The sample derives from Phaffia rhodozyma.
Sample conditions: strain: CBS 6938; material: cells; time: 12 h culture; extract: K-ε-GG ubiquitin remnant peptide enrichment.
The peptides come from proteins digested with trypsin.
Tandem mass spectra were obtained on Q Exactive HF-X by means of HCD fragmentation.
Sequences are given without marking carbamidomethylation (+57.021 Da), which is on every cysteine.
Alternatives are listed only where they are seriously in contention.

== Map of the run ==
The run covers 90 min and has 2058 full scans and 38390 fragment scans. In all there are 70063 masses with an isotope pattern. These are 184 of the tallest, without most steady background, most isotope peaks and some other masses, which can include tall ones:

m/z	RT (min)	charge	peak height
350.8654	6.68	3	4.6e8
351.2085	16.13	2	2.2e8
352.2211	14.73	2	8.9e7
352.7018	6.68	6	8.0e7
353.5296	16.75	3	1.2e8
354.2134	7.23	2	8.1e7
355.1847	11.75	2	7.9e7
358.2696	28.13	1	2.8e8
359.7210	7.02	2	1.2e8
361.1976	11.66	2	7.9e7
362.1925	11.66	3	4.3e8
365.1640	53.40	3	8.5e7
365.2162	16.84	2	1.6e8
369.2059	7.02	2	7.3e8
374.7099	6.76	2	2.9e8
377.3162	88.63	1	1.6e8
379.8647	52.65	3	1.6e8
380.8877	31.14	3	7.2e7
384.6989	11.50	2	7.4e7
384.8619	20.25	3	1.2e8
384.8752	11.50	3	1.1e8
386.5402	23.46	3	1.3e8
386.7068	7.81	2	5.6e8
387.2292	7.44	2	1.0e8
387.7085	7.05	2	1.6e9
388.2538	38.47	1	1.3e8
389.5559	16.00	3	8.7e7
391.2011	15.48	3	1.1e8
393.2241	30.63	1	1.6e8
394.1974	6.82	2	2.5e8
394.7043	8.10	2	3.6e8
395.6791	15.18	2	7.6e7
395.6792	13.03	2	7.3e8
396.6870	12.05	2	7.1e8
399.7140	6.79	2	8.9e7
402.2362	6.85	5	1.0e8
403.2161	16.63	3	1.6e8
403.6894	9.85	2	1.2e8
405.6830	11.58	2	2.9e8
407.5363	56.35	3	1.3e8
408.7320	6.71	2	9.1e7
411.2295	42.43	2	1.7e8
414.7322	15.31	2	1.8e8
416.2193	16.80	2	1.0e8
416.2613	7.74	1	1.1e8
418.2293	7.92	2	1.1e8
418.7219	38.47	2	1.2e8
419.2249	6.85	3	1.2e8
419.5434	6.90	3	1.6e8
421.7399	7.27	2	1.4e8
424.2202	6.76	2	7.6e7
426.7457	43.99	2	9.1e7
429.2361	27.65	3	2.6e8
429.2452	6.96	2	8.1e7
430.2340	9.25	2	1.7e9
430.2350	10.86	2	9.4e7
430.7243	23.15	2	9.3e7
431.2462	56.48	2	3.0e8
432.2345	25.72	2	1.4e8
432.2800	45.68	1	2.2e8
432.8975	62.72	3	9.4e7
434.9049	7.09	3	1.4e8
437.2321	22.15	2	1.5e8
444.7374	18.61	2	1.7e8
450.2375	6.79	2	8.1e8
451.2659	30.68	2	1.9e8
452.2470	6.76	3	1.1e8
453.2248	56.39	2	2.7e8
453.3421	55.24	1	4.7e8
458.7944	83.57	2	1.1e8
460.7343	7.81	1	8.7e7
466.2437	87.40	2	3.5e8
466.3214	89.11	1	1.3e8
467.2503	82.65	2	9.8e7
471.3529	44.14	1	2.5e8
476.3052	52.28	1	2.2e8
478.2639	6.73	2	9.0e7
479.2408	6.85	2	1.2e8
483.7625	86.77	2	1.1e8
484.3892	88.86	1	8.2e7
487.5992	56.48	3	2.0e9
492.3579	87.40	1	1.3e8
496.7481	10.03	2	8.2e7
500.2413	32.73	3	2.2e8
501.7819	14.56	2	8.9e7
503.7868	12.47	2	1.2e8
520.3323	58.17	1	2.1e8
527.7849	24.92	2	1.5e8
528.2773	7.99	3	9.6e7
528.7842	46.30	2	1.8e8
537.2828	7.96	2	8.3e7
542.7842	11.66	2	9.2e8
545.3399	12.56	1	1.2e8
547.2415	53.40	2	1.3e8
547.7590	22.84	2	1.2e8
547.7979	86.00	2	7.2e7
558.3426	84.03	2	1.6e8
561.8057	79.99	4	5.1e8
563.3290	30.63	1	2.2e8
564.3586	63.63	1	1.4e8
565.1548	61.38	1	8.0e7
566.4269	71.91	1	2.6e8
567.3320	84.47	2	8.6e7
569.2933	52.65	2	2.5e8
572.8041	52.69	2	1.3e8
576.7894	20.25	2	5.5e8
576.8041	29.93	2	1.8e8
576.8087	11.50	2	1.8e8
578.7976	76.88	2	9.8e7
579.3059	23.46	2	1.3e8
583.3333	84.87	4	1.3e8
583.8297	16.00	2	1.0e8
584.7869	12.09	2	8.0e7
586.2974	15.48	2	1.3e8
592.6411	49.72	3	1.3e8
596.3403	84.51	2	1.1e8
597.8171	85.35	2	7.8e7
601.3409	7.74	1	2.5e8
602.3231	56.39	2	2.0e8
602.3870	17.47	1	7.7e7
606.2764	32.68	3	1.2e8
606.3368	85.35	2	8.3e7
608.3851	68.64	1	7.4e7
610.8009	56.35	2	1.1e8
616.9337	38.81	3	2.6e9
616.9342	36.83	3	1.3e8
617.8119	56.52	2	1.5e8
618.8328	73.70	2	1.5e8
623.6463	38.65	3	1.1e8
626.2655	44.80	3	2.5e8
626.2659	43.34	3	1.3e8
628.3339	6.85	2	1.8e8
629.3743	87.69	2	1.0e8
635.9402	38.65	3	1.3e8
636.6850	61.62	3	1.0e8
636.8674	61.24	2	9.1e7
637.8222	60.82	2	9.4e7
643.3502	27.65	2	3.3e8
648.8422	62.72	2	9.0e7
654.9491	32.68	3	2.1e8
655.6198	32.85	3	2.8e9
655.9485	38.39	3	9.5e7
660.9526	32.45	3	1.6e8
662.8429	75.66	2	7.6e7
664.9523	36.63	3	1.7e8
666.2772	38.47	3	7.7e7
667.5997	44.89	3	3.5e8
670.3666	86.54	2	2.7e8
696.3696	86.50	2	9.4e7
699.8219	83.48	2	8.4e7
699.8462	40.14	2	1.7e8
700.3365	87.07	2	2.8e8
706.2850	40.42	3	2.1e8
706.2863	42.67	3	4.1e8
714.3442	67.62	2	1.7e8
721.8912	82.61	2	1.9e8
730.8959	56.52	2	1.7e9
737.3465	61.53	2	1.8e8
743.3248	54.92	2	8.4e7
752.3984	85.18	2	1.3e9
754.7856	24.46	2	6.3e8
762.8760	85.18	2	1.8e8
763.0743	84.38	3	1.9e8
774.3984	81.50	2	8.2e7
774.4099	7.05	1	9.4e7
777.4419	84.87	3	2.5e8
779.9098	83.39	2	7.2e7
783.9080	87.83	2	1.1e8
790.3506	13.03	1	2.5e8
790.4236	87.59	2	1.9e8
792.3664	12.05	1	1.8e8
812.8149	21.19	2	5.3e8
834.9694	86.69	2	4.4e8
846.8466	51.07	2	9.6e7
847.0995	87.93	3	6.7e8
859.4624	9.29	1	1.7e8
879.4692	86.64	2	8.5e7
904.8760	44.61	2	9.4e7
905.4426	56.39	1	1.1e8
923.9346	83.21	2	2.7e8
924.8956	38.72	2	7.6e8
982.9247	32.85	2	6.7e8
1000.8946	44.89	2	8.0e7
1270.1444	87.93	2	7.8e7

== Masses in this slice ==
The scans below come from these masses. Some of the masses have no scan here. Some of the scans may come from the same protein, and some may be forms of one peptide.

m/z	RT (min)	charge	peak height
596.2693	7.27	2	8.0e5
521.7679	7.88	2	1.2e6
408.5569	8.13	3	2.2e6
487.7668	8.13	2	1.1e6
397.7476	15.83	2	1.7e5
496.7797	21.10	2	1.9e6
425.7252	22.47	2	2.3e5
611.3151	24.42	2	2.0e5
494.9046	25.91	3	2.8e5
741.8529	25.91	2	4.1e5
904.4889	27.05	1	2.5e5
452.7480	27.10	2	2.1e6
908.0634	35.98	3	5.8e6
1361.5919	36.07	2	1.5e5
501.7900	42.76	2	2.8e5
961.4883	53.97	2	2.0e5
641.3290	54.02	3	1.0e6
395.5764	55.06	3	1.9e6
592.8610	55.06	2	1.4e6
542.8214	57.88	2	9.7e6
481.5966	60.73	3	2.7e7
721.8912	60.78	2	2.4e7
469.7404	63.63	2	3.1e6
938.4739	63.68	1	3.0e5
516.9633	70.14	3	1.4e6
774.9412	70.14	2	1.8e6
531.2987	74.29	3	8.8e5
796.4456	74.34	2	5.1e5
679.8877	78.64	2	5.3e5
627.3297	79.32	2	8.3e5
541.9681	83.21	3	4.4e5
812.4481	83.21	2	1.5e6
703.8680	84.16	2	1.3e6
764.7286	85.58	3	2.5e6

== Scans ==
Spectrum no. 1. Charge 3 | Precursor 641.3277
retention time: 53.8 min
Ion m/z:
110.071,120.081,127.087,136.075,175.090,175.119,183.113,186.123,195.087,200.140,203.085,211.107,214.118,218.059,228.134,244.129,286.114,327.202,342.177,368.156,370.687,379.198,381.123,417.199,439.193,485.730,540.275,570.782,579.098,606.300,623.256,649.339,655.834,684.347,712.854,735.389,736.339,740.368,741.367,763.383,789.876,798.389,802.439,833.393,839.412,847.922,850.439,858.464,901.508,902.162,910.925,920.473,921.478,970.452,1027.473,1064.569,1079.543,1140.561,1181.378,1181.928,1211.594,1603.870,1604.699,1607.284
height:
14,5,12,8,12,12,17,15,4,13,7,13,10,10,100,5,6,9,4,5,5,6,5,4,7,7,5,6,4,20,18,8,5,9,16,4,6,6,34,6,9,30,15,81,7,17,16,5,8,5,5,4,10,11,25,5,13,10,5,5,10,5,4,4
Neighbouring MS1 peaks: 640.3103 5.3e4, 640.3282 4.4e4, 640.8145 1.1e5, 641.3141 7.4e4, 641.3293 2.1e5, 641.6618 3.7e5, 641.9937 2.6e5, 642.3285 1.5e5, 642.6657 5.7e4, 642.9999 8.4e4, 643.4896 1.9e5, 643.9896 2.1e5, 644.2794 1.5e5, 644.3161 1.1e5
Best hit: LNVNGGGVALGHPIGSSGCR
Certainty: 0.99
Source protein: acetyl-CoA C-acetyltransferase (A0A0F7SRU2, Phaffia rhodozyma)
Ions assigned: y1 at 175.119 | y6 at 623.256 | y7 at 736.339 | y8 at 833.393 | y8^2 at 417.199 | y9 at 970.452 | y9^2 at 485.730 | y10 at 1027.473 | y11 at 1140.561 | y11^2 at 570.782 | y12 at 1211.594 | y12^2 at 606.300 | y13^2 at 655.834 | y14^2 at 684.347 | y15^2 at 712.854 | y16^2 at 741.367 | y17^2 at 798.389 | y18^2 at 847.922 | b2 at 228.134 | b3 at 327.202 | y17-NH3^2 at 789.876 | y18-NH3^2 at 839.412 | b2-NH3 at 211.107 | a2 at 200.140 | internal NV-CO at 186.123 | internal GH at 195.087 | internal NV at 214.118 | internal GC at 218.059 | internal NGGG at 286.114 | Imm-H at 110.071

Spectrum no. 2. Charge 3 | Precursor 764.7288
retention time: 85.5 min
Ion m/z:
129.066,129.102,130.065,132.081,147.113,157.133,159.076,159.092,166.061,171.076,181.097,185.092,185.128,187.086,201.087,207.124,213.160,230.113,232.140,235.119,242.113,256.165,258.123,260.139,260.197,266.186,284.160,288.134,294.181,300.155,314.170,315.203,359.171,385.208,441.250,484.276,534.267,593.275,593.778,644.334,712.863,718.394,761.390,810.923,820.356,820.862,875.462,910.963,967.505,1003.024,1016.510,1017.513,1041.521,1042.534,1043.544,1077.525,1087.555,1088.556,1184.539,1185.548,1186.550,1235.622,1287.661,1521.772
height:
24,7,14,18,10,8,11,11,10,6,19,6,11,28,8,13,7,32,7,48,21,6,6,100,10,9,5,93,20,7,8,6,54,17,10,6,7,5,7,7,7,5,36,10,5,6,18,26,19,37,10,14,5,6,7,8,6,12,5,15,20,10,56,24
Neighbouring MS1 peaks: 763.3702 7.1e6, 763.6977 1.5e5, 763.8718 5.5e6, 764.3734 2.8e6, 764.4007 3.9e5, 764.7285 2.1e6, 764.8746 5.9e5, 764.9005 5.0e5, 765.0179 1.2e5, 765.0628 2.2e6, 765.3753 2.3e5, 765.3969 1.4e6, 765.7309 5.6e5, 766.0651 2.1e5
Best hit: TWAIAEVPHPLSDLPCSSALK
Certainty: 0.99
Source protein: Nuclear pore complex, Nup155 component (D Nup154, sc Nup157/Nup170) (A0A0F7SWC5, Phaffia rhodozyma)
Ions assigned: y1 at 147.113 | y2 at 260.197 | y8 at 875.462 | y10 at 1077.525 | y12 at 1287.661 | y12^2 at 644.334 | y13^2 at 712.863 | y14 at 1521.772 | y14^2 at 761.390 | y15^2 at 810.923 | y17^2 at 910.963 | y18^2 at 967.505 | y19^2 at 1003.024 | b2 at 288.134 | b3 at 359.171 | y1-H2O at 129.102 | y20-NH3^2 at 1087.555 | a2 at 260.139 | internal AI-CO at 157.133 | internal SA at 159.076 | internal AI at 185.128 | internal AE at 201.087 | internal PH-CO at 207.124 | internal PH at 235.119 | internal AIA at 256.165 | internal WA at 258.123 | internal AEV at 300.155 | internal IAE at 314.170 | internal AIAE at 385.208 | Imm-W at 159.092

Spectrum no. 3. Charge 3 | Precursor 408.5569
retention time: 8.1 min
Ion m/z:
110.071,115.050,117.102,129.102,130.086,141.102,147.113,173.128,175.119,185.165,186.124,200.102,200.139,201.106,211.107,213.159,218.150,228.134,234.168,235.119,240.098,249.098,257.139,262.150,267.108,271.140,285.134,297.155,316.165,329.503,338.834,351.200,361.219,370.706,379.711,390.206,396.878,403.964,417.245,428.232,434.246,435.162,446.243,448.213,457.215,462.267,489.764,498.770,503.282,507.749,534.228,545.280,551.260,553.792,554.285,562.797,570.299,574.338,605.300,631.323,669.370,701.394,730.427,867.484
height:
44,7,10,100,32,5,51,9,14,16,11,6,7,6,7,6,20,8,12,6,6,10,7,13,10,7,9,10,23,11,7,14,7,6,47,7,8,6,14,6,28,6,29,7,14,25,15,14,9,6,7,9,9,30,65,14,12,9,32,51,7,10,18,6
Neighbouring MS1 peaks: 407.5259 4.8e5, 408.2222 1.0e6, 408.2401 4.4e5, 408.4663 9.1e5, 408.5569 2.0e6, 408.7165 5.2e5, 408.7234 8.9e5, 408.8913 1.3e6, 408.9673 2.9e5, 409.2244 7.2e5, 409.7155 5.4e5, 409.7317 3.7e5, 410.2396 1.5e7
Best hit: VQEHGVKPMAK
Certainty: 0.99
Source protein: acetyl-CoA C-acetyltransferase (A0A0F7SRU2, Phaffia rhodozyma)
Ions assigned: y1 at 147.113 | y2 at 218.150 | y4 at 446.243 | y5 at 574.338 | y7 at 730.427 | y8 at 867.484 | y8^2 at 434.246 | y9^2 at 498.770 | y10^2 at 562.797 | b2 at 228.134 | b5 at 551.260 | y1-H2O at 129.102 | y1-NH3 at 130.086 | y4-H2O at 428.232 | y9-H2O^2 at 489.764 | y10-H2O^2 at 553.792 | y10-NH3^2 at 554.285 | b2-NH3 at 211.107 | b5-NH3 at 534.228 | a2 at 200.139 | Imm-H at 110.071

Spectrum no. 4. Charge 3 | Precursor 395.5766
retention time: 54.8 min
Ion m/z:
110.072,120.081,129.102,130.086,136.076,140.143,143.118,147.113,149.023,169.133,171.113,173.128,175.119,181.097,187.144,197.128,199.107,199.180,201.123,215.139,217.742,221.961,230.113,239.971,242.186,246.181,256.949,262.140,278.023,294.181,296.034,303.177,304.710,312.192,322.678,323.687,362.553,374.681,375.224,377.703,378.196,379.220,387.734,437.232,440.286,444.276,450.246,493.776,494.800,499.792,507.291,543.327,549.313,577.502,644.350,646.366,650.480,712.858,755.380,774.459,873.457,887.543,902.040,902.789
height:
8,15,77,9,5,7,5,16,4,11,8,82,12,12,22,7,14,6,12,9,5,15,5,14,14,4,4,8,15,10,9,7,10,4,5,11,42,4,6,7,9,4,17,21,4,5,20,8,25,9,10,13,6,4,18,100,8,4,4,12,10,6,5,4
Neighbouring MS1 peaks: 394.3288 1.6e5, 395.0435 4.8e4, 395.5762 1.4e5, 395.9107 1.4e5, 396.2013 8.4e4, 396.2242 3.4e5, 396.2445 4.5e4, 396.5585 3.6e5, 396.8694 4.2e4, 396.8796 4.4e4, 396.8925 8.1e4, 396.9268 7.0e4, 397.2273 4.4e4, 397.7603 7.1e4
Best hit: VPTLKPVFQR
Certainty: 0.99
Source protein: acetyl-CoA C-acetyltransferase (A0A0F7SRU2, Phaffia rhodozyma)
Ions assigned: y1 at 175.119 | y2 at 303.177 | y3 at 450.246 | y4 at 549.313 | y5 at 646.366 | y5^2 at 323.687 | y6 at 774.459 | y6^2 at 387.734 | y7 at 887.543 | y7^2 at 444.276 | y8^2 at 494.800 | y9^2 at 543.327 | y9^3 at 362.553 | b2 at 197.128 | y6-NH3^2 at 379.220 | a2 at 169.133 | internal PTL-H2O at 294.181 | internal PTL at 312.192 | internal PTLK at 440.286 | Imm-F at 120.081

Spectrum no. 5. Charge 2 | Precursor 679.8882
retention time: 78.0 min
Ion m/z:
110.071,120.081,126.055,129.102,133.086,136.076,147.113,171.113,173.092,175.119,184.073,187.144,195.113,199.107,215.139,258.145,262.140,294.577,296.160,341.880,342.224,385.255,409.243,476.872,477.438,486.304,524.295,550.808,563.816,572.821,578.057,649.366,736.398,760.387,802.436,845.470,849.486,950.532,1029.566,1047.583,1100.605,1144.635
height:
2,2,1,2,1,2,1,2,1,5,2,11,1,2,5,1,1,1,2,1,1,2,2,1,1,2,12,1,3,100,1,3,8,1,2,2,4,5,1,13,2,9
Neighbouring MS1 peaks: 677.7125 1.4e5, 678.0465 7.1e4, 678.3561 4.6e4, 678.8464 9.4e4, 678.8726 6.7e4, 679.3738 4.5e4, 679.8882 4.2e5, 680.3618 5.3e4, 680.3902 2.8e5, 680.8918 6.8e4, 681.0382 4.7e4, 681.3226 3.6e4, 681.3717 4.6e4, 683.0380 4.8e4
Best hit: TLPPTLSYTPLR
Certainty: 0.99
Source protein: protein-histidine N-methyltransferase (A0A0F7SX07, Phaffia rhodozyma)
Ions assigned: y1 at 175.119 | y3 at 385.255 | y4 at 486.304 | y5 at 649.366 | y6 at 736.398 | y7 at 849.486 | y8 at 950.532 | y9 at 1047.583 | y9^2 at 524.295 | y10 at 1144.635 | y10^2 at 572.821 | b2 at 215.139 | b4 at 409.243 | y9-H2O at 1029.566 | y10-H2O^2 at 563.816 | a2 at 187.144 | internal PT-CO at 171.113 | internal PP at 195.113 | internal PT at 199.107 | internal PPT at 296.160 | Imm-Y at 136.076

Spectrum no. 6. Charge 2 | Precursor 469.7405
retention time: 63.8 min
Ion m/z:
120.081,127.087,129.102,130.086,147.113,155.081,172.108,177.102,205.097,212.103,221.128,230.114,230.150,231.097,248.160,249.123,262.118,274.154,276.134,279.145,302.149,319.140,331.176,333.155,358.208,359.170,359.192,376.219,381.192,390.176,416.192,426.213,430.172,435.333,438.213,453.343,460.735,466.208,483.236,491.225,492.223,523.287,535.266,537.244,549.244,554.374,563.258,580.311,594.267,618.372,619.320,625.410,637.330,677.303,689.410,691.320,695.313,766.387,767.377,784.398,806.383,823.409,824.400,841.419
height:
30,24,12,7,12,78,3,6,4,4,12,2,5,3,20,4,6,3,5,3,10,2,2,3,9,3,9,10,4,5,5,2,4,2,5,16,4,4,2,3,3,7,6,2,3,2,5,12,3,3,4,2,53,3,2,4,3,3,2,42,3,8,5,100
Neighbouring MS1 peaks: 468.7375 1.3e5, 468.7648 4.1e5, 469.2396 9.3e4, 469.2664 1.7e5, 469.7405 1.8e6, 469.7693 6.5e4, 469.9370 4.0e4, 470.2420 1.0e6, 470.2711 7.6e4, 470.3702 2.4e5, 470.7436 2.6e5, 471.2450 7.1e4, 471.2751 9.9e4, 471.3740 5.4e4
Best hit: PGFGGFQTK
Certainty: 0.99
Source protein: acetyl-CoA C-acetyltransferase (A0A0F7SRU2, Phaffia rhodozyma)
Ions assigned: y1 at 147.113 | y2 at 248.160 | y3 at 376.219 | y4 at 523.287 | y5 at 580.311 | y6 at 637.330 | y7 at 784.398 | y8 at 841.419 | b2 at 155.081 | b3 at 302.149 | b4 at 359.170 | b5 at 416.192 | b6 at 563.258 | b7 at 691.320 | y1-H2O at 129.102 | y1-NH3 at 130.086 | y2-H2O at 230.150 | y3-H2O at 358.208 | y3-NH3 at 359.192 | y6-H2O at 619.320 | y7-H2O at 766.387 | y7-NH3 at 767.377 | y8-H2O at 823.409 | y8-NH3 at 824.400 | a2 at 127.087 | a3 at 274.154 | a4 at 331.176 | a6 at 535.266 | precursor-H2O^2 at 460.735 | internal GF-CO at 177.102 | internal GF at 205.097 | internal QT-H2O at 212.103 | internal QT at 230.114 | internal GFG at 262.118 | internal FQ at 276.134 | internal GFGG at 319.140 | internal GFQ at 333.155 | internal GGFQ at 390.176 | Imm-F at 120.081

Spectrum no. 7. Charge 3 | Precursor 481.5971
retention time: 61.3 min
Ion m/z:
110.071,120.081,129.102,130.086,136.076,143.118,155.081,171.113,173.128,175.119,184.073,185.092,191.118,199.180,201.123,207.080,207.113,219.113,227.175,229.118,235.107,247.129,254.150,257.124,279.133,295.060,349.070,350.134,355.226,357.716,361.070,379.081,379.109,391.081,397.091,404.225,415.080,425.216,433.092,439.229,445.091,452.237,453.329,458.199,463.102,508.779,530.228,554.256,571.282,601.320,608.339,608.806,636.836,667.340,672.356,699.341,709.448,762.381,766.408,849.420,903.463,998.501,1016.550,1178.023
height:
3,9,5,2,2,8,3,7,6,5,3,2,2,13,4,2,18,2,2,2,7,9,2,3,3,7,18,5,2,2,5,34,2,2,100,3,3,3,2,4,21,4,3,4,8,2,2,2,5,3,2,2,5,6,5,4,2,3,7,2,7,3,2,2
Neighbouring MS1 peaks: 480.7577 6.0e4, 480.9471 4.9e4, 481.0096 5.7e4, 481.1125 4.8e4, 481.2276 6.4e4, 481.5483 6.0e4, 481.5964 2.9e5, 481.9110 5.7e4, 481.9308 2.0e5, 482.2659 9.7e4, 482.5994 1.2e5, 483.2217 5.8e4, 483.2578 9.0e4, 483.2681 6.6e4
Best hit: VAAGQLHVLDYTR
Certainty: 0.99
Source protein: U2 small nuclear ribonucleoprotein A' (A0A0F7SW45, Phaffia rhodozyma)
Ions assigned: y1 at 175.119 | y3 at 439.229 | y4 at 554.256 | y5 at 667.340 | y6 at 766.408 | y7 at 903.463 | y7^2 at 452.237 | y8 at 1016.550 | y8^2 at 508.779 | y10^2 at 601.320 | y11^2 at 636.836 | y12^2 at 672.356 | b2 at 171.113 | a2 at 143.118 | Imm-H at 110.071 | Imm-Y at 136.076

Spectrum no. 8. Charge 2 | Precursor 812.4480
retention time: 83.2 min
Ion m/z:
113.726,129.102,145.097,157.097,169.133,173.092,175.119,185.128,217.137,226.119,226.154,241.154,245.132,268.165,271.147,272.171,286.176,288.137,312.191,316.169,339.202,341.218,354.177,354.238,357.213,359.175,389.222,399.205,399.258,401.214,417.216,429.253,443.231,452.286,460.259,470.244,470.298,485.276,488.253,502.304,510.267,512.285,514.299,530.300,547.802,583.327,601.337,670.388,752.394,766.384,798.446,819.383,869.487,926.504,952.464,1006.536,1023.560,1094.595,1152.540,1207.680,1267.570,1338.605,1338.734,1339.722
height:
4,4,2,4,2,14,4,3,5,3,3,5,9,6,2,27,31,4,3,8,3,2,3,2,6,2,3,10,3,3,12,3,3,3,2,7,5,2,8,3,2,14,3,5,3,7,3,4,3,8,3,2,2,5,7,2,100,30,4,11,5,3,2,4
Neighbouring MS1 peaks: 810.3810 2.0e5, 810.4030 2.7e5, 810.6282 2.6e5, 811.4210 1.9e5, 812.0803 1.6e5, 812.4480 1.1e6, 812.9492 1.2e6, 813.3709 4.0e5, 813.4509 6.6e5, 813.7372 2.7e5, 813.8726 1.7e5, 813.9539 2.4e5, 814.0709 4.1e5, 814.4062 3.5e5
Best hit: TALMLAPGAQGVLEPR
Certainty: 0.99
Source protein: Nuclear pore complex, Nup155 component (D Nup154, sc Nup157/Nup170) (A0A0F7SWC5, Phaffia rhodozyma)
Ions assigned: y1 at 175.119 | y2 at 272.171 | y3 at 401.214 | y4 at 514.299 | y6 at 670.388 | y7 at 798.446 | y8 at 869.487 | y9 at 926.504 | y10 at 1023.560 | y10^2 at 512.285 | y11 at 1094.595 | y11^2 at 547.802 | y12 at 1207.680 | b2 at 173.092 | b3 at 286.176 | b4 at 417.216 | b5 at 530.300 | b6 at 601.337 | y10-NH3 at 1006.536 | b3-H2O at 268.165 | b4-H2O at 399.205 | b6-H2O at 583.327 | a2 at 145.097 | a4 at 389.222 | a5 at 502.304 | internal GV-CO at 129.102 | internal GV at 157.097 | internal AL at 185.128 | internal LM-CO at 217.137 | internal APG at 226.119 | internal LM at 245.132 | internal ALM at 316.169 | internal LAPG at 339.202 | internal PGAQ at 354.177 | internal ALML at 429.253 | internal PGAQGV at 510.267

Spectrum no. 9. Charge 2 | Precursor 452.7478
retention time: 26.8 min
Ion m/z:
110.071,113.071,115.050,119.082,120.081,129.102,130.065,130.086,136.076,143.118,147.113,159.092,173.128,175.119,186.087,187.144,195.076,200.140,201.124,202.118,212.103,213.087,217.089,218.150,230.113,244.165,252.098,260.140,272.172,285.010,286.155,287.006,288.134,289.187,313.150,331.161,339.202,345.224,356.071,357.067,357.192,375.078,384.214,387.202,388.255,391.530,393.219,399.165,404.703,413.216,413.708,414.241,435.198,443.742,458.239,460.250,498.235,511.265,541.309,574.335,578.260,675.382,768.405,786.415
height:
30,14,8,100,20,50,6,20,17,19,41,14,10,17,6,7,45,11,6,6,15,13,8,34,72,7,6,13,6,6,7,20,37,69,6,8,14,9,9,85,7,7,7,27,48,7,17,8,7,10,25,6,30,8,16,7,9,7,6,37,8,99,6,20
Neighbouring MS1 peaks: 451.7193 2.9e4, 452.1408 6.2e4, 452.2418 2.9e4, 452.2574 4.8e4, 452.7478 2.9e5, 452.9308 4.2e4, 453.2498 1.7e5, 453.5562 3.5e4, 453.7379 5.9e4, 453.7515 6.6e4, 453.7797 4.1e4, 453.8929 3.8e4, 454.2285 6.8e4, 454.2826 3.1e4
Best hit: TQTWVAAK
Certainty: 0.99
Source protein: protein-histidine N-methyltransferase (A0A0F7SX07, Phaffia rhodozyma)
Ions assigned: y1 at 147.113 | y2 at 218.150 | y3 at 289.187 | y4 at 388.255 | y5 at 574.335 | y6 at 675.382 | b2 at 230.113 | b3 at 331.161 | y1-H2O at 129.102 | y1-NH3 at 130.086 | y2-H2O at 200.140 | y2-NH3 at 201.124 | y7-NH3 at 786.415 | y7-H2O^2 at 393.219 | b2-H2O at 212.103 | b2-NH3 at 213.087 | b3-H2O at 313.150 | a2 at 202.118 | precursor-H2O^2 at 443.742 | internal TW-CO at 260.140 | internal WV at 286.155 | internal TW at 288.134 | internal WVA at 357.192 | internal TWV at 387.202 | internal TWVA at 458.239 | Imm-W at 159.092

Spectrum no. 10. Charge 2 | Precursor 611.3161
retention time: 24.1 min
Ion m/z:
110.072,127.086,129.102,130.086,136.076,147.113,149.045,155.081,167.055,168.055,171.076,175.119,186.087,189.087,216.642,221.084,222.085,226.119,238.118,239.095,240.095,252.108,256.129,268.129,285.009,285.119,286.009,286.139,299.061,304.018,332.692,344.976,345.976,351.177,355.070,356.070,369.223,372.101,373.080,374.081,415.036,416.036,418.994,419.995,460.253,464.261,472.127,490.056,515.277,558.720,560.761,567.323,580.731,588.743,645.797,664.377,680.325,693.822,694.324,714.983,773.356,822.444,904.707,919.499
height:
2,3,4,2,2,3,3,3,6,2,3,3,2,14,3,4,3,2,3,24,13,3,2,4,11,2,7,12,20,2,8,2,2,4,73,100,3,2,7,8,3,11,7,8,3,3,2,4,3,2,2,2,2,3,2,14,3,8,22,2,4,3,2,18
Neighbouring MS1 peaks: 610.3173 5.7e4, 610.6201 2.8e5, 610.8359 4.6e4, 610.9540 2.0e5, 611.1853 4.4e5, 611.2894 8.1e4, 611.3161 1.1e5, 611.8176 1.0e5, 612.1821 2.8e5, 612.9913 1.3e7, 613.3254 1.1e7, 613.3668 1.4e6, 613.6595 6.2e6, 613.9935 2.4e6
Best hit: SSQPSAPPTPPR
Certainty: 0.90
Source protein: Vesicular-fusion protein SEC18 (A0A0F7SI54, Phaffia rhodozyma)
Ions assigned: y1 at 175.119 | y3 at 369.223 | y5 at 567.323 | y6 at 664.377 | y6^2 at 332.692 | y8 at 822.444 | y9 at 919.499 | y9^2 at 460.253 | y10-H2O^2 at 515.277 | b3-H2O at 285.119

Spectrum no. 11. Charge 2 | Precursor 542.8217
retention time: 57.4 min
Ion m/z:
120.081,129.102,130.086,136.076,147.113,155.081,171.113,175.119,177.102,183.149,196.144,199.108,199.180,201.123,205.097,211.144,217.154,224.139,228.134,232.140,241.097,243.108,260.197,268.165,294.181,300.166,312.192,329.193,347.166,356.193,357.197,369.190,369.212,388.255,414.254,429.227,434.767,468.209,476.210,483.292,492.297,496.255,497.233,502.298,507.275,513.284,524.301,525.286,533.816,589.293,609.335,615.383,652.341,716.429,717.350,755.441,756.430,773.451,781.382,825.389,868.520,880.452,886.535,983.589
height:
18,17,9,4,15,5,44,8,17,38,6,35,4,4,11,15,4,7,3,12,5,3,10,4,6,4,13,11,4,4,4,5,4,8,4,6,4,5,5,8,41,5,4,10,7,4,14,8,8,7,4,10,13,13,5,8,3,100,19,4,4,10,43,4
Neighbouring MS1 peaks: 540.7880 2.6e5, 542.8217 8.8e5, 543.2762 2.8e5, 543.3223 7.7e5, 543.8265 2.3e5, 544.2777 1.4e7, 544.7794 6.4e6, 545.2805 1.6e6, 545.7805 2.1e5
Best hit: TPIGTLNGALK
Certainty: 0.99
Source protein: acetyl-CoA C-acetyltransferase (A0A0F7SRU2, Phaffia rhodozyma)
Ions assigned: y1 at 147.113 | y2 at 260.197 | y4 at 388.255 | y5 at 502.298 | y6 at 615.383 | y7 at 716.429 | y8 at 773.451 | y9 at 886.535 | y10 at 983.589 | y10^2 at 492.297 | b2 at 199.108 | b3 at 312.192 | b4 at 369.212 | y1-H2O at 129.102 | y1-NH3 at 130.086 | y8-H2O at 755.441 | y8-NH3 at 756.430 | y9-H2O at 868.520 | y9-H2O^2 at 434.767 | y10-H2O^2 at 483.292 | b3-H2O at 294.181 | a2 at 171.113 | precursor-H2O^2 at 533.816 | internal PI-CO at 183.149 | internal PI at 211.144 | internal LN at 228.134 | internal NGA at 243.108 | internal PIG at 268.165 | internal LNGA at 356.193

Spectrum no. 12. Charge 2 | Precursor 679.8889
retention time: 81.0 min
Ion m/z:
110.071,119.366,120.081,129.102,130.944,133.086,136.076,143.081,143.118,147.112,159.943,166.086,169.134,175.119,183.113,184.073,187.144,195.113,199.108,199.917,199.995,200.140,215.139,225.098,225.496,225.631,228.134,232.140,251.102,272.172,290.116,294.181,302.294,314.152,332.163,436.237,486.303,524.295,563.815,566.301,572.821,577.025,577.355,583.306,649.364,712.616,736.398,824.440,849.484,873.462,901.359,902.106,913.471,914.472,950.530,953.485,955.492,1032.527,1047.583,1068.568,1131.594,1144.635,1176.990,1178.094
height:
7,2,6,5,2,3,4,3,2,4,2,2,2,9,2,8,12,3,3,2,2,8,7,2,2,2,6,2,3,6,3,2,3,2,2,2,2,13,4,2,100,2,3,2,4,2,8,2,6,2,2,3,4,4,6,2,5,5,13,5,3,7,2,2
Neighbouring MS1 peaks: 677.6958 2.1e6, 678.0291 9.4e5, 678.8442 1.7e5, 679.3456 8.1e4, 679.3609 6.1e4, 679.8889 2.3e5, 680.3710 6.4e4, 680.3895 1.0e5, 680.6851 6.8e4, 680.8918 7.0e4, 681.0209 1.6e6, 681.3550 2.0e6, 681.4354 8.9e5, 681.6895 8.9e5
The same precursor as scan 5, but 3 min later. Recurring here: scan 5's y5, y6, y7, y8, y9, y9^2, y10 and y10^2.
Best hit: TLPPTLSYTPLR
Certainty: 0.99
Source protein: protein-histidine N-methyltransferase (A0A0F7SX07, Phaffia rhodozyma)
Ions assigned: y1 at 175.119 | y4 at 486.303 | y5 at 649.364 | y6 at 736.398 | y7 at 849.484 | y8 at 950.530 | y9 at 1047.583 | y9^2 at 524.295 | y10 at 1144.635 | y10^2 at 572.821 | b2 at 215.139 | y10-H2O^2 at 563.815 | b3-H2O at 294.181 | a2 at 187.144 | internal PP at 195.113 | internal PT at 199.108 | internal SY at 251.102 | Imm-Y at 136.076

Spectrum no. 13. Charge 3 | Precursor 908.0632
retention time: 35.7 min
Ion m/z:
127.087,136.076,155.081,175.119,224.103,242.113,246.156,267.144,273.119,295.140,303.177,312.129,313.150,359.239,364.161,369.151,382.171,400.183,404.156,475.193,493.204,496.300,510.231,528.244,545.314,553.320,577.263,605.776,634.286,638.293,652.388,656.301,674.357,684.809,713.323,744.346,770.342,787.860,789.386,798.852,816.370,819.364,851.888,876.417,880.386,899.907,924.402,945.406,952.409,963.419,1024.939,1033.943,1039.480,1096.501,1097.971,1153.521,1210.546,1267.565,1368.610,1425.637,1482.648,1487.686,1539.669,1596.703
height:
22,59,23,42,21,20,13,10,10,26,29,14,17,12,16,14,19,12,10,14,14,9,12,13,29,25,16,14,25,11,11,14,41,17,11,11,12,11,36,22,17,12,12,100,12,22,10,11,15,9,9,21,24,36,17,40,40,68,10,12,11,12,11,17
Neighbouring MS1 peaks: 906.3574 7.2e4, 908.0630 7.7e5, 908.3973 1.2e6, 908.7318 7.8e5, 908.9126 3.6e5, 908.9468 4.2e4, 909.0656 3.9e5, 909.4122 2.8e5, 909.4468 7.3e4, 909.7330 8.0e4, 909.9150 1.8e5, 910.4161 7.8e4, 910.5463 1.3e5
Best hit: GPSASQGAYGSYGGGGTGGGGYSDEK(+114.04)QR
Certainty: 0.99
Source protein: Vesicular-fusion protein SEC18 (A0A0F7SI54, Phaffia rhodozyma)
Ions assigned: y1 at 175.119 | y2 at 303.177 | y3 at 545.314 | y4 at 674.357 | y5 at 789.386 | y6 at 876.417 | y7 at 1039.480 | y8 at 1096.501 | y9 at 1153.521 | y9^2 at 577.263 | y10 at 1210.546 | y10^2 at 605.776 | y11 at 1267.565 | y11^2 at 634.286 | y12 at 1368.610 | y12^2 at 684.809 | y13 at 1425.637 | y13^2 at 713.323 | y14 at 1482.648 | y15 at 1539.669 | y15^2 at 770.342 | y16 at 1596.703 | y16^2 at 798.852 | y17^2 at 880.386 | y19^2 at 952.409 | y20^2 at 1033.943 | y22^2 at 1097.971 | b2 at 155.081 | b3 at 242.113 | b4 at 313.150 | b5 at 400.183 | b6 at 528.244 | b8 at 656.301 | b9 at 819.364 | b11 at 963.419 | y20-H2O^2 at 1024.939 | b3-H2O at 224.103 | b4-H2O at 295.140 | b5-H2O at 382.171 | b6-H2O at 510.231 | b8-H2O at 638.293 | b11-H2O at 945.406 | a2 at 127.087 | internal SQG at 273.119 | Imm-Y at 136.076

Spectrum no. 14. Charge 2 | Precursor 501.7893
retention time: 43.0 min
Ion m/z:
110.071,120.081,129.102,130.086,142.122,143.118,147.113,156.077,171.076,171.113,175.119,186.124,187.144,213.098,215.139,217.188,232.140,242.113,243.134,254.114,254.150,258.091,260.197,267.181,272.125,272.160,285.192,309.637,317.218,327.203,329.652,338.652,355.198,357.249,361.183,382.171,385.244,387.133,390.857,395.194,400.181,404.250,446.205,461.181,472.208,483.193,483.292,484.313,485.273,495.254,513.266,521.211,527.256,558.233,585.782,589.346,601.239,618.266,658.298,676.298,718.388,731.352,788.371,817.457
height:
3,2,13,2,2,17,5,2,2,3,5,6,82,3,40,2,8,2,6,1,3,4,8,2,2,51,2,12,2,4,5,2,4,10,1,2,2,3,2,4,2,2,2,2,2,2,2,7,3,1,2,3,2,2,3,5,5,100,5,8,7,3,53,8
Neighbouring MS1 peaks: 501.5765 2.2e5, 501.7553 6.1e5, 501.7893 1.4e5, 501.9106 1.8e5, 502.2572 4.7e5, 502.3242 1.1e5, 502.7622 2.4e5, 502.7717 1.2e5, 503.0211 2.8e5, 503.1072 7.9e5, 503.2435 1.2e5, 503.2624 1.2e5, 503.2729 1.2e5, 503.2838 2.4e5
Best hit: GKVEGLFPR
Certainty: 0.85
Source protein: Uncharacterized protein (A0A0F7SGD1, Phaffia rhodozyma)
Ions assigned: y1 at 175.119 | y5 at 589.346 | y6 at 718.388 | y7 at 817.457 | b2 at 186.124 | b3 at 285.192 | b3-H2O at 267.181 | Imm-F at 120.081
Likely interfering peptide: TLGIPCEGR, 2+, precursor 501.76. Ions: b2 at 215.139 | y2 at 232.140 | b3 at 272.160 | y3 at 361.183 | b4 at 385.244 | y4 at 521.211 | y5 at 618.266 | y6 at 731.352 | y7 at 788.371

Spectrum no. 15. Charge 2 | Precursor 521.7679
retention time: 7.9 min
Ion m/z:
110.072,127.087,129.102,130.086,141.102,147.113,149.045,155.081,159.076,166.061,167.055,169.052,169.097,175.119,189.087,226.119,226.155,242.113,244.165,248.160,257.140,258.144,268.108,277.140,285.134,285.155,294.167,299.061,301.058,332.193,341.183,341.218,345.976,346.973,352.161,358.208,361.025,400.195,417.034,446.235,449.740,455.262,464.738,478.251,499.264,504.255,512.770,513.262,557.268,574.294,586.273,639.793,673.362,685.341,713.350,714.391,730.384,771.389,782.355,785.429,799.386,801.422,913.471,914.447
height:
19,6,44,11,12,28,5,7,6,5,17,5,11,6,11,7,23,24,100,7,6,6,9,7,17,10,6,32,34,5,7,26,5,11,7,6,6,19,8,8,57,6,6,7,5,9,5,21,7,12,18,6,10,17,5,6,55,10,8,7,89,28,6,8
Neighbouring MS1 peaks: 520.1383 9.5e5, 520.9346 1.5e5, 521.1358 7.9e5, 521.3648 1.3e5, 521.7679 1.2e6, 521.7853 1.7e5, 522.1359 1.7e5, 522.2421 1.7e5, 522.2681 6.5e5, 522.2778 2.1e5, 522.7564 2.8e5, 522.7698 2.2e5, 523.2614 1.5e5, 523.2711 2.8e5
Best hit: SGPAGVQNGQK
Certainty: 0.99
Source protein: U2 small nuclear ribonucleoprotein A' (A0A0F7SW45, Phaffia rhodozyma)
Ions assigned: y1 at 147.113 | y3 at 332.193 | y4 at 446.235 | y5 at 574.294 | y6 at 673.362 | y7 at 730.384 | y8 at 801.422 | y9^2 at 449.740 | y10^2 at 478.251 | b3 at 242.113 | y1-H2O at 129.102 | y1-NH3 at 130.086 | y2-NH3 at 258.144 | y5-NH3 at 557.268 | y7-NH3 at 713.350 | b5-H2O at 352.161 | internal GPA at 226.119 | internal GVQ at 285.155

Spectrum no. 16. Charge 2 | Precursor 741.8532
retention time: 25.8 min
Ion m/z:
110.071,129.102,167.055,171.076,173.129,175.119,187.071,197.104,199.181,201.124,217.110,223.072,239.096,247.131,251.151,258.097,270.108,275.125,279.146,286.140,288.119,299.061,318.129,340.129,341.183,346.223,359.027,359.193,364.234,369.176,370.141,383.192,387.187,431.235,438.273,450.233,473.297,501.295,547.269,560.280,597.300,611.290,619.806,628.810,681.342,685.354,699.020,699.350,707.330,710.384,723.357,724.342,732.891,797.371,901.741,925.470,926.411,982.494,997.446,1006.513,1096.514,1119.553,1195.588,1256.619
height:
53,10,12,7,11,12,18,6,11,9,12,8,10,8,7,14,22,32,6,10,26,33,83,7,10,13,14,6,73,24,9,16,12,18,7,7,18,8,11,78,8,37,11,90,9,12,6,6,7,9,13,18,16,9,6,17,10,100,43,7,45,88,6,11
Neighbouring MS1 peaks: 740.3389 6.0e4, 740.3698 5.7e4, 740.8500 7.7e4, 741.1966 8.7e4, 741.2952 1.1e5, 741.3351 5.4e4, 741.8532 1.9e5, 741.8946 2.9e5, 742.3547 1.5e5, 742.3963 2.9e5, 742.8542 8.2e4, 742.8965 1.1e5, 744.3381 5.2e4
Best hit: GETVVAEDEDYKK
Certainty: 0.99
Source protein: acetyl-CoA C-acetyltransferase (A0A0F7SRU2, Phaffia rhodozyma)
Ions assigned: y3 at 438.273 | y6 at 797.371 | y7 at 926.411 | y8 at 997.446 | y9 at 1096.514 | y10 at 1195.588 | b2 at 187.071 | b3 at 288.119 | b4 at 387.187 | y1-H2O at 129.102 | b3-H2O at 270.108 | b4-H2O at 369.176 | a4 at 359.193

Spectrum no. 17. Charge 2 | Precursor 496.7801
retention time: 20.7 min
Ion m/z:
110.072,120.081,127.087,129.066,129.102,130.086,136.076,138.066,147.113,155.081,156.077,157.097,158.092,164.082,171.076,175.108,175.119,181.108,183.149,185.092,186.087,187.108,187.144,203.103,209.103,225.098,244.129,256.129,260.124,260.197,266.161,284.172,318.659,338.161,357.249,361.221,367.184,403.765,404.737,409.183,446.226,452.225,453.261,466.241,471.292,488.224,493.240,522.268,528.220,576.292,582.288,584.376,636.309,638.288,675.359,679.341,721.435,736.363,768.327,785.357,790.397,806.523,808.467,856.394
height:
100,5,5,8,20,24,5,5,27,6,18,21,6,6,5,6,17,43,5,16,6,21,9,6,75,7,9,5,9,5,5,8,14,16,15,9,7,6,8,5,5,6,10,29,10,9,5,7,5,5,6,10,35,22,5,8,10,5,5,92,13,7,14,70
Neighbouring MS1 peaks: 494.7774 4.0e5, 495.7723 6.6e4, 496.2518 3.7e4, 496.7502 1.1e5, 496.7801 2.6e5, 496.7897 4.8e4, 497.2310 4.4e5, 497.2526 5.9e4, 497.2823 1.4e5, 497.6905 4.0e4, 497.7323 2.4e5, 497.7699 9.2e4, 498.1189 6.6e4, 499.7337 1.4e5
Best hit: SPSHINPLK
Certainty: 0.99
Source protein: U2 small nuclear ribonucleoprotein A' (A0A0F7SW45, Phaffia rhodozyma)
Ions assigned: y1 at 147.113 | y2 at 260.197 | y3 at 357.249 | y4 at 471.292 | y5 at 584.376 | y6 at 721.435 | y6^2 at 361.221 | y7 at 808.467 | y7^2 at 404.737 | y8^2 at 453.261 | b2 at 185.092 | b4 at 409.183 | b5 at 522.268 | b6 at 636.309 | b6^2 at 318.659 | b7^2 at 367.184 | y1-H2O at 129.102 | y1-NH3 at 130.086 | a2 at 157.097 | a3 at 244.129 | internal SHIN at 452.225 | Imm-H at 110.072
Likely interfering peptide: HAFGDQYR, 2+, precursor 497.23. Ions: y1 at 175.119 | b2 at 209.103 | y3 at 466.241 | b5 at 528.220 | y5 at 638.288 | y6 at 785.357 | y7 at 856.394

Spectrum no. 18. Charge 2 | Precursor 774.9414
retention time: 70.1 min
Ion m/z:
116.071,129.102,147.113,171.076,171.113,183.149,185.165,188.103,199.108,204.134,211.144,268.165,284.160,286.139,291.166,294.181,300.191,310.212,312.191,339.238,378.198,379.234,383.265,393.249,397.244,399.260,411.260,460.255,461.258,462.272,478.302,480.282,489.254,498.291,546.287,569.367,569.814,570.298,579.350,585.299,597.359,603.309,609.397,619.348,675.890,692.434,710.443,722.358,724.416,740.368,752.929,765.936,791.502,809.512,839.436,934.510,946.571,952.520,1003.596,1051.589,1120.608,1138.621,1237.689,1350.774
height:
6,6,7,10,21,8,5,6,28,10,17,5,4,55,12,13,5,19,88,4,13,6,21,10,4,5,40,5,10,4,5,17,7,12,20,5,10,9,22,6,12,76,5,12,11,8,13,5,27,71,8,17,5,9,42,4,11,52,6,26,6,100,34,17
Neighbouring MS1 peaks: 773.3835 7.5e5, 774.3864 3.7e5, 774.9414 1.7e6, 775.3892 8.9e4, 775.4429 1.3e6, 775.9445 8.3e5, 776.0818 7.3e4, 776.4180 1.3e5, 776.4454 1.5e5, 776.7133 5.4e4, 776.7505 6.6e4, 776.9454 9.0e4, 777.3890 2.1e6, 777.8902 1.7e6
Best hit: TPLVSVLVHGPASSGK
Certainty: 0.99
Source protein: Vesicular-fusion protein SEC18 (A0A0F7SI54, Phaffia rhodozyma)
Ions assigned: y1 at 147.113 | y2 at 204.134 | y3 at 291.166 | y4 at 378.198 | y6 at 546.287 | y7 at 603.309 | y8 at 740.368 | y9 at 839.436 | y10 at 952.520 | y11 at 1051.589 | y12 at 1138.621 | y12^2 at 569.814 | y13 at 1237.689 | y13^2 at 619.348 | y14 at 1350.774 | y14^2 at 675.890 | y15^2 at 724.416 | b2 at 199.108 | b3 at 312.191 | b4 at 411.260 | b5 at 498.291 | b6 at 597.359 | b7 at 710.443 | b8 at 809.512 | b9 at 946.571 | b10 at 1003.596 | y1-H2O at 129.102 | y7-H2O at 585.299 | y8-H2O at 722.358 | y10-H2O at 934.510 | y12-H2O at 1120.608 | b3-H2O at 294.181 | b4-H2O at 393.249 | b5-H2O at 480.282 | b6-H2O at 579.350 | b7-H2O at 692.434 | b8-H2O at 791.502 | a2 at 171.113 | a4 at 383.265 | a6 at 569.367 | precursor-H2O^2 at 765.936 | internal PL-CO at 183.149 | internal PL at 211.144 | internal LVS at 300.191 | internal PLV at 310.212 | internal PLVS at 397.244 | internal LVSV at 399.260 | internal PLVSVL at 609.397

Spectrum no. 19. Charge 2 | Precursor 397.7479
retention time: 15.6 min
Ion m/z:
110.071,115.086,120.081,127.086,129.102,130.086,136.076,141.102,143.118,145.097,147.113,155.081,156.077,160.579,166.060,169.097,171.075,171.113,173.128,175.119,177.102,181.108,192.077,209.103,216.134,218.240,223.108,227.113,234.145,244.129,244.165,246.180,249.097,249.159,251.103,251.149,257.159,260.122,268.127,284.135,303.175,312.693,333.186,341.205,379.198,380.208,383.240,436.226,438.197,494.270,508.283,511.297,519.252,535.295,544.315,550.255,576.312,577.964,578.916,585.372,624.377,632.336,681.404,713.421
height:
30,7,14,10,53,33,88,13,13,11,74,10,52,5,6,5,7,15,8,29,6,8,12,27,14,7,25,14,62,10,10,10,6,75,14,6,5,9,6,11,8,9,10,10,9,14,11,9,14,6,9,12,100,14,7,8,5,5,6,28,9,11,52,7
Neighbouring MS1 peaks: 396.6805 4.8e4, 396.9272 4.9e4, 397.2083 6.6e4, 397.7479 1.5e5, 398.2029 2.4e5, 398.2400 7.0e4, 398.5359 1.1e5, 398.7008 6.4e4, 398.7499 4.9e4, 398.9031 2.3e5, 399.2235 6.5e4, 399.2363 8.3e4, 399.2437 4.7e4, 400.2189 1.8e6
Best hit: LGIQHVK
Certainty: 0.99
Source protein: Vesicular-fusion protein SEC18 (A0A0F7SI54, Phaffia rhodozyma)
Ions assigned: y1 at 147.113 | y2 at 246.180 | y3 at 383.240 | y4 at 511.297 | y5 at 624.377 | y5^2 at 312.693 | y6 at 681.404 | y6^2 at 341.205 | b2 at 171.113 | y1-H2O at 129.102 | y1-NH3 at 130.086 | y4-NH3 at 494.270 | a2 at 143.118 | Imm-H at 110.071

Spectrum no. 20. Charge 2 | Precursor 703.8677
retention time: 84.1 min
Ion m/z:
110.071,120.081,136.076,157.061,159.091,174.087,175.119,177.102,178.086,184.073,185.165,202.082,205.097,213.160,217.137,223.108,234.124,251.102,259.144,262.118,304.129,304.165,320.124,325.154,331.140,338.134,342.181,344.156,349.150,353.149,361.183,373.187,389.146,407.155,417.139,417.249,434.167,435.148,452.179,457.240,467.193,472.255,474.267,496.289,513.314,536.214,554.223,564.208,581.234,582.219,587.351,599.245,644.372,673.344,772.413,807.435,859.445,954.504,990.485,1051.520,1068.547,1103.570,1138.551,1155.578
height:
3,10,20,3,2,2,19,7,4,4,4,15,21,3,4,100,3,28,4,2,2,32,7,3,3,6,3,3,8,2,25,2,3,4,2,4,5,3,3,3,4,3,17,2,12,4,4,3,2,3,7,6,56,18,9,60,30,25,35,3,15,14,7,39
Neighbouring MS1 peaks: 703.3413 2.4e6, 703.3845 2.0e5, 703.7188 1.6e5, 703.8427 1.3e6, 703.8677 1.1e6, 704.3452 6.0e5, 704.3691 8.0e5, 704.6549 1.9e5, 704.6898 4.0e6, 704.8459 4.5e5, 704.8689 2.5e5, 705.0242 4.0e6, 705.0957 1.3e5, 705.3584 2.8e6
Best hit: GFVIMSVCPIQR
Certainty: 0.99
Source protein: Nuclear pore complex, Nup155 component (D Nup154, sc Nup157/Nup170) (A0A0F7SWC5, Phaffia rhodozyma)
Ions assigned: y1 at 175.119 | y4 at 513.314 | y5 at 673.344 | y6 at 772.413 | y7 at 859.445 | y8 at 990.485 | y9 at 1103.570 | b2 at 205.097 | b3 at 304.165 | b4 at 417.249 | y4-NH3 at 496.289 | a2 at 177.102 | Imm-F at 120.081

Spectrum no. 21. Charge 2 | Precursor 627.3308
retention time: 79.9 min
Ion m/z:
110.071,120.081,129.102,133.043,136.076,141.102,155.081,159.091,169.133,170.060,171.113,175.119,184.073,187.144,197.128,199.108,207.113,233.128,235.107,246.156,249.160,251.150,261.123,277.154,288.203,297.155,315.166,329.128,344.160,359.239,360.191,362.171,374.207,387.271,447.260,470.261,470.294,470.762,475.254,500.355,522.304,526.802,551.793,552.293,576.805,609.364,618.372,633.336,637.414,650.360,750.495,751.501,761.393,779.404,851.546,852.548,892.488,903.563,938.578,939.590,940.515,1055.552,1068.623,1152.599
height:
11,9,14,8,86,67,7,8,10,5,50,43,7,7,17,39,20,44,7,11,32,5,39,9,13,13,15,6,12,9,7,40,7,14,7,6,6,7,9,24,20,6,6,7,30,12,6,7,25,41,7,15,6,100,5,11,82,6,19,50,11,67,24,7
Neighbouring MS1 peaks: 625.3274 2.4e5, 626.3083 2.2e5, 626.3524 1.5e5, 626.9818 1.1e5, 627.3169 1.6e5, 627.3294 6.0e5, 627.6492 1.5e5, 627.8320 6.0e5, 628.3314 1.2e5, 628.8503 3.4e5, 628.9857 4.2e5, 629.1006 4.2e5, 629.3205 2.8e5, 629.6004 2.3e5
Best hit: TPYIEQYLAR
Certainty: 0.99
Source protein: Nuclear pore complex, Nup155 component (D Nup154, sc Nup157/Nup170) (A0A0F7SWC5, Phaffia rhodozyma)
Ions assigned: y1 at 175.119 | y2 at 246.156 | y3 at 359.239 | y4 at 522.304 | y5 at 650.360 | y6 at 779.404 | y7 at 892.488 | y8 at 1055.552 | y9 at 1152.599 | y9^2 at 576.805 | b2 at 199.108 | b3 at 362.171 | b4 at 475.254 | y5-NH3 at 633.336 | y6-H2O at 761.393 | b3-H2O at 344.160 | a2 at 171.113 | a4 at 447.260 | internal PY-CO at 233.128 | internal YI-CO at 249.160 | internal PY at 261.123 | internal YI at 277.154 | internal PYI at 374.207 | Imm-Y at 136.076

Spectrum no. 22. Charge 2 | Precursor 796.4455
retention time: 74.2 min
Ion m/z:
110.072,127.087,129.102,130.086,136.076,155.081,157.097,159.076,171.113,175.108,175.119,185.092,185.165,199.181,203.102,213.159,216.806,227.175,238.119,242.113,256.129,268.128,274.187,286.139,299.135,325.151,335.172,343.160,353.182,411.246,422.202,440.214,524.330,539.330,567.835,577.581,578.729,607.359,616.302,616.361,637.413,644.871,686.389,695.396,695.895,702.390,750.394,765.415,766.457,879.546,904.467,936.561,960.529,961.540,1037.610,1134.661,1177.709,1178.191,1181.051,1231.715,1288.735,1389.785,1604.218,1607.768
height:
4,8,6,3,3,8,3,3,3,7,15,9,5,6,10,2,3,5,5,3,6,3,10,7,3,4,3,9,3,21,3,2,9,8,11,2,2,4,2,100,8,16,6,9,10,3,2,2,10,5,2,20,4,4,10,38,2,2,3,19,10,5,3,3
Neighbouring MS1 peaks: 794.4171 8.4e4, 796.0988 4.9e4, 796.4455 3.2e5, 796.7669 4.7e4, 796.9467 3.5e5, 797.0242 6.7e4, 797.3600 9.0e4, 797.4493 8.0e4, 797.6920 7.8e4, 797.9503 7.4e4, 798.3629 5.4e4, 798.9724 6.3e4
Best hit: TTTGPPTGLELIHVR
Certainty: 0.99
Source protein: Nuclear pore complex, Nup155 component (D Nup154, sc Nup157/Nup170) (A0A0F7SWC5, Phaffia rhodozyma)
Ions assigned: y1 at 175.119 | y2 at 274.187 | y3 at 411.246 | y4 at 524.330 | y5 at 637.413 | y6 at 766.457 | y7 at 879.546 | y8 at 936.561 | y9 at 1037.610 | y10 at 1134.661 | y10^2 at 567.835 | y11 at 1231.715 | y11^2 at 616.361 | y12 at 1288.735 | y12^2 at 644.871 | y13 at 1389.785 | y13^2 at 695.396 | b2 at 203.102 | y11-H2O^2 at 607.359 | y13-H2O^2 at 686.389 | b2-H2O at 185.092 | b3-H2O at 286.139 | b4-H2O at 343.160 | b5-H2O at 440.214 | a2 at 175.108 | internal GP-CO at 127.087 | internal GP at 155.081 | internal TG at 159.076 | internal GL at 171.113 | internal LI-CO at 199.181 | internal LI at 227.175 | internal TGP-H2O at 238.119 | internal TGP at 256.129 | internal TGPP at 353.182 | Imm-H at 110.072 | y13^2 13C at 695.895

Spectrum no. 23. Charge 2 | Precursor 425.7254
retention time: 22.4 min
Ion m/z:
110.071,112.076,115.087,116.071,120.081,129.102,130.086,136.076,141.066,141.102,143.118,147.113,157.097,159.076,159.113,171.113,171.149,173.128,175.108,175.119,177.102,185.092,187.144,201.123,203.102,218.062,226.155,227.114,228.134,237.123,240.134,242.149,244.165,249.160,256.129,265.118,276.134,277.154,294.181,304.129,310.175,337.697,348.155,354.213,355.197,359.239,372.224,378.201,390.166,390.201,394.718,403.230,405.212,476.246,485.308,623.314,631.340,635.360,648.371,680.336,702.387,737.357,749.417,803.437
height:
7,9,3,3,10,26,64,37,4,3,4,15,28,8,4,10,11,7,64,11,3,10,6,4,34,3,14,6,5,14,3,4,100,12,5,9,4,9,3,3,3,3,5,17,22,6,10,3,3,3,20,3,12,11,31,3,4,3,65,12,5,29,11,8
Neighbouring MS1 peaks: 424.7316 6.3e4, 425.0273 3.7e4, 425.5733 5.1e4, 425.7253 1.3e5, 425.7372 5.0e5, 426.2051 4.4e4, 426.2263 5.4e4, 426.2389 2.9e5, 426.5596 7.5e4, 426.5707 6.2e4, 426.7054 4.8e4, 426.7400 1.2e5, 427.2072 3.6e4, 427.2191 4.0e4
Best hit: LGGFGGSQK
Certainty: 0.99
Source protein: acetyl-CoA C-acetyltransferase (A0A0F7SRU2, Phaffia rhodozyma)
Ions assigned: y1 at 147.113 | y5 at 476.246 | y6 at 623.314 | y7 at 680.336 | y8 at 737.357 | b2 at 171.113 | b3 at 228.134 | y1-H2O at 129.102 | y1-NH3 at 130.086 | a2 at 143.118 | Imm-F at 120.081

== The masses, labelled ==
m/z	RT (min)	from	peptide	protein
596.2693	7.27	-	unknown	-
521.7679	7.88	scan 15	SGPAGVQNGQK	U2 small nuclear ribonucleoprotein A' (A0A0F7SW45)
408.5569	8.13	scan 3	VQEHGVKPMAK	acetyl-CoA C-acetyltransferase (A0A0F7SRU2)
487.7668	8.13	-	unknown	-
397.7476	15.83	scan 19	LGIQHVK	Vesicular-fusion protein SEC18 (A0A0F7SI54)
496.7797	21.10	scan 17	SPSHINPLK	U2 small nuclear ribonucleoprotein A' (A0A0F7SW45)
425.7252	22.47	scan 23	LGGFGGSQK	acetyl-CoA C-acetyltransferase (A0A0F7SRU2)
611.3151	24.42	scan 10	SSQPSAPPTPPR	Vesicular-fusion protein SEC18 (A0A0F7SI54)
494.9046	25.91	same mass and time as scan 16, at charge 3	GETVVAEDEDYKK	acetyl-CoA C-acetyltransferase (A0A0F7SRU2)
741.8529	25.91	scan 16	GETVVAEDEDYKK	acetyl-CoA C-acetyltransferase (A0A0F7SRU2)
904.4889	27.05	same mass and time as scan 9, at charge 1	TQTWVAAK	protein-histidine N-methyltransferase (A0A0F7SX07)
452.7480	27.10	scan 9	TQTWVAAK	protein-histidine N-methyltransferase (A0A0F7SX07)
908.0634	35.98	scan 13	GPSASQGAYGSYGGGGTGGGGYSDEK(+114.04)QR	Vesicular-fusion protein SEC18 (A0A0F7SI54)
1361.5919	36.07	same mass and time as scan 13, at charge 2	GPSASQGAYGSYGGGGTGGGGYSDEK(+114.04)QR	Vesicular-fusion protein SEC18 (A0A0F7SI54)
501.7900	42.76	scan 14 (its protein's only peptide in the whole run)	GKVEGLFPR	Uncharacterized protein (A0A0F7SGD1) (rests on one peptide)
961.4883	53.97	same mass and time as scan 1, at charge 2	LNVNGGGVALGHPIGSSGCR	acetyl-CoA C-acetyltransferase (A0A0F7SRU2)
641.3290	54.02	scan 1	LNVNGGGVALGHPIGSSGCR	acetyl-CoA C-acetyltransferase (A0A0F7SRU2)
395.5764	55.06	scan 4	VPTLKPVFQR	acetyl-CoA C-acetyltransferase (A0A0F7SRU2)
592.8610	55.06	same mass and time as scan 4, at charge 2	VPTLKPVFQR	acetyl-CoA C-acetyltransferase (A0A0F7SRU2)
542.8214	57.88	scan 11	TPIGTLNGALK	acetyl-CoA C-acetyltransferase (A0A0F7SRU2)
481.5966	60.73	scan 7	VAAGQLHVLDYTR	U2 small nuclear ribonucleoprotein A' (A0A0F7SW45)
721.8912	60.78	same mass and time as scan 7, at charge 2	VAAGQLHVLDYTR	U2 small nuclear ribonucleoprotein A' (A0A0F7SW45)
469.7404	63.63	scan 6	PGFGGFQTK	acetyl-CoA C-acetyltransferase (A0A0F7SRU2)
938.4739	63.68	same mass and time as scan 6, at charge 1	PGFGGFQTK	acetyl-CoA C-acetyltransferase (A0A0F7SRU2)
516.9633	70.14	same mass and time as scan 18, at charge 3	TPLVSVLVHGPASSGK	Vesicular-fusion protein SEC18 (A0A0F7SI54)
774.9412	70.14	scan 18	TPLVSVLVHGPASSGK	Vesicular-fusion protein SEC18 (A0A0F7SI54)
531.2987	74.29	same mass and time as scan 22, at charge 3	TTTGPPTGLELIHVR	Nuclear pore complex, Nup155 component (D Nup154, sc Nup157/Nup170) (A0A0F7SWC5)
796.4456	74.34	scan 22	TTTGPPTGLELIHVR	Nuclear pore complex, Nup155 component (D Nup154, sc Nup157/Nup170) (A0A0F7SWC5)
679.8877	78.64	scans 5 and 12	TLPPTLSYTPLR	protein-histidine N-methyltransferase (A0A0F7SX07)
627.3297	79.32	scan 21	TPYIEQYLAR	Nuclear pore complex, Nup155 component (D Nup154, sc Nup157/Nup170) (A0A0F7SWC5)
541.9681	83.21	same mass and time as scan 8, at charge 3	TALMLAPGAQGVLEPR	Nuclear pore complex, Nup155 component (D Nup154, sc Nup157/Nup170) (A0A0F7SWC5)
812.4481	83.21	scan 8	TALMLAPGAQGVLEPR	Nuclear pore complex, Nup155 component (D Nup154, sc Nup157/Nup170) (A0A0F7SWC5)
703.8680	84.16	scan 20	GFVIMSVCPIQR	Nuclear pore complex, Nup155 component (D Nup154, sc Nup157/Nup170) (A0A0F7SWC5)
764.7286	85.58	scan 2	TWAIAEVPHPLSDLPCSSALK	Nuclear pore complex, Nup155 component (D Nup154, sc Nup157/Nup170) (A0A0F7SWC5)

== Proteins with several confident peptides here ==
- Scans 1, 3, 4, 6, 11, 16 and 23: 7 peptides of acetyl-CoA C-acetyltransferase (A0A0F7SRU2, Phaffia rhodozyma). These scans cover residues 49-59, 141-149, 173-181, 250-262, 268-277, 305-315 and 378-397 of its 431 residues.
- Scans 2, 8, 20, 21 and 22: 5 peptides of Nuclear pore complex, Nup155 component (D Nup154, sc Nup157/Nup170) (A0A0F7SWC5, Phaffia rhodozyma). These scans cover residues 364-391, 424-438, 574-594 and 1091-1100 of its 1418 residues.
- Scans 5, 9 and 12: 2 peptides of protein-histidine N-methyltransferase (A0A0F7SX07, Phaffia rhodozyma). These scans cover residues 64-75 and 391-398 of its 445 residues.
- Scans 7, 15 and 17: 3 peptides of U2 small nuclear ribonucleoprotein A' (A0A0F7SW45, Phaffia rhodozyma). These scans cover residues 12-20, 139-151 and 198-208 of its 251 residues.
- Scans 10, 13, 18 and 19: 4 peptides of Vesicular-fusion protein SEC18 (A0A0F7SI54, Phaffia rhodozyma). These scans cover residues 7-18, 36-63, 305-311 and 589-604 of its 798 residues.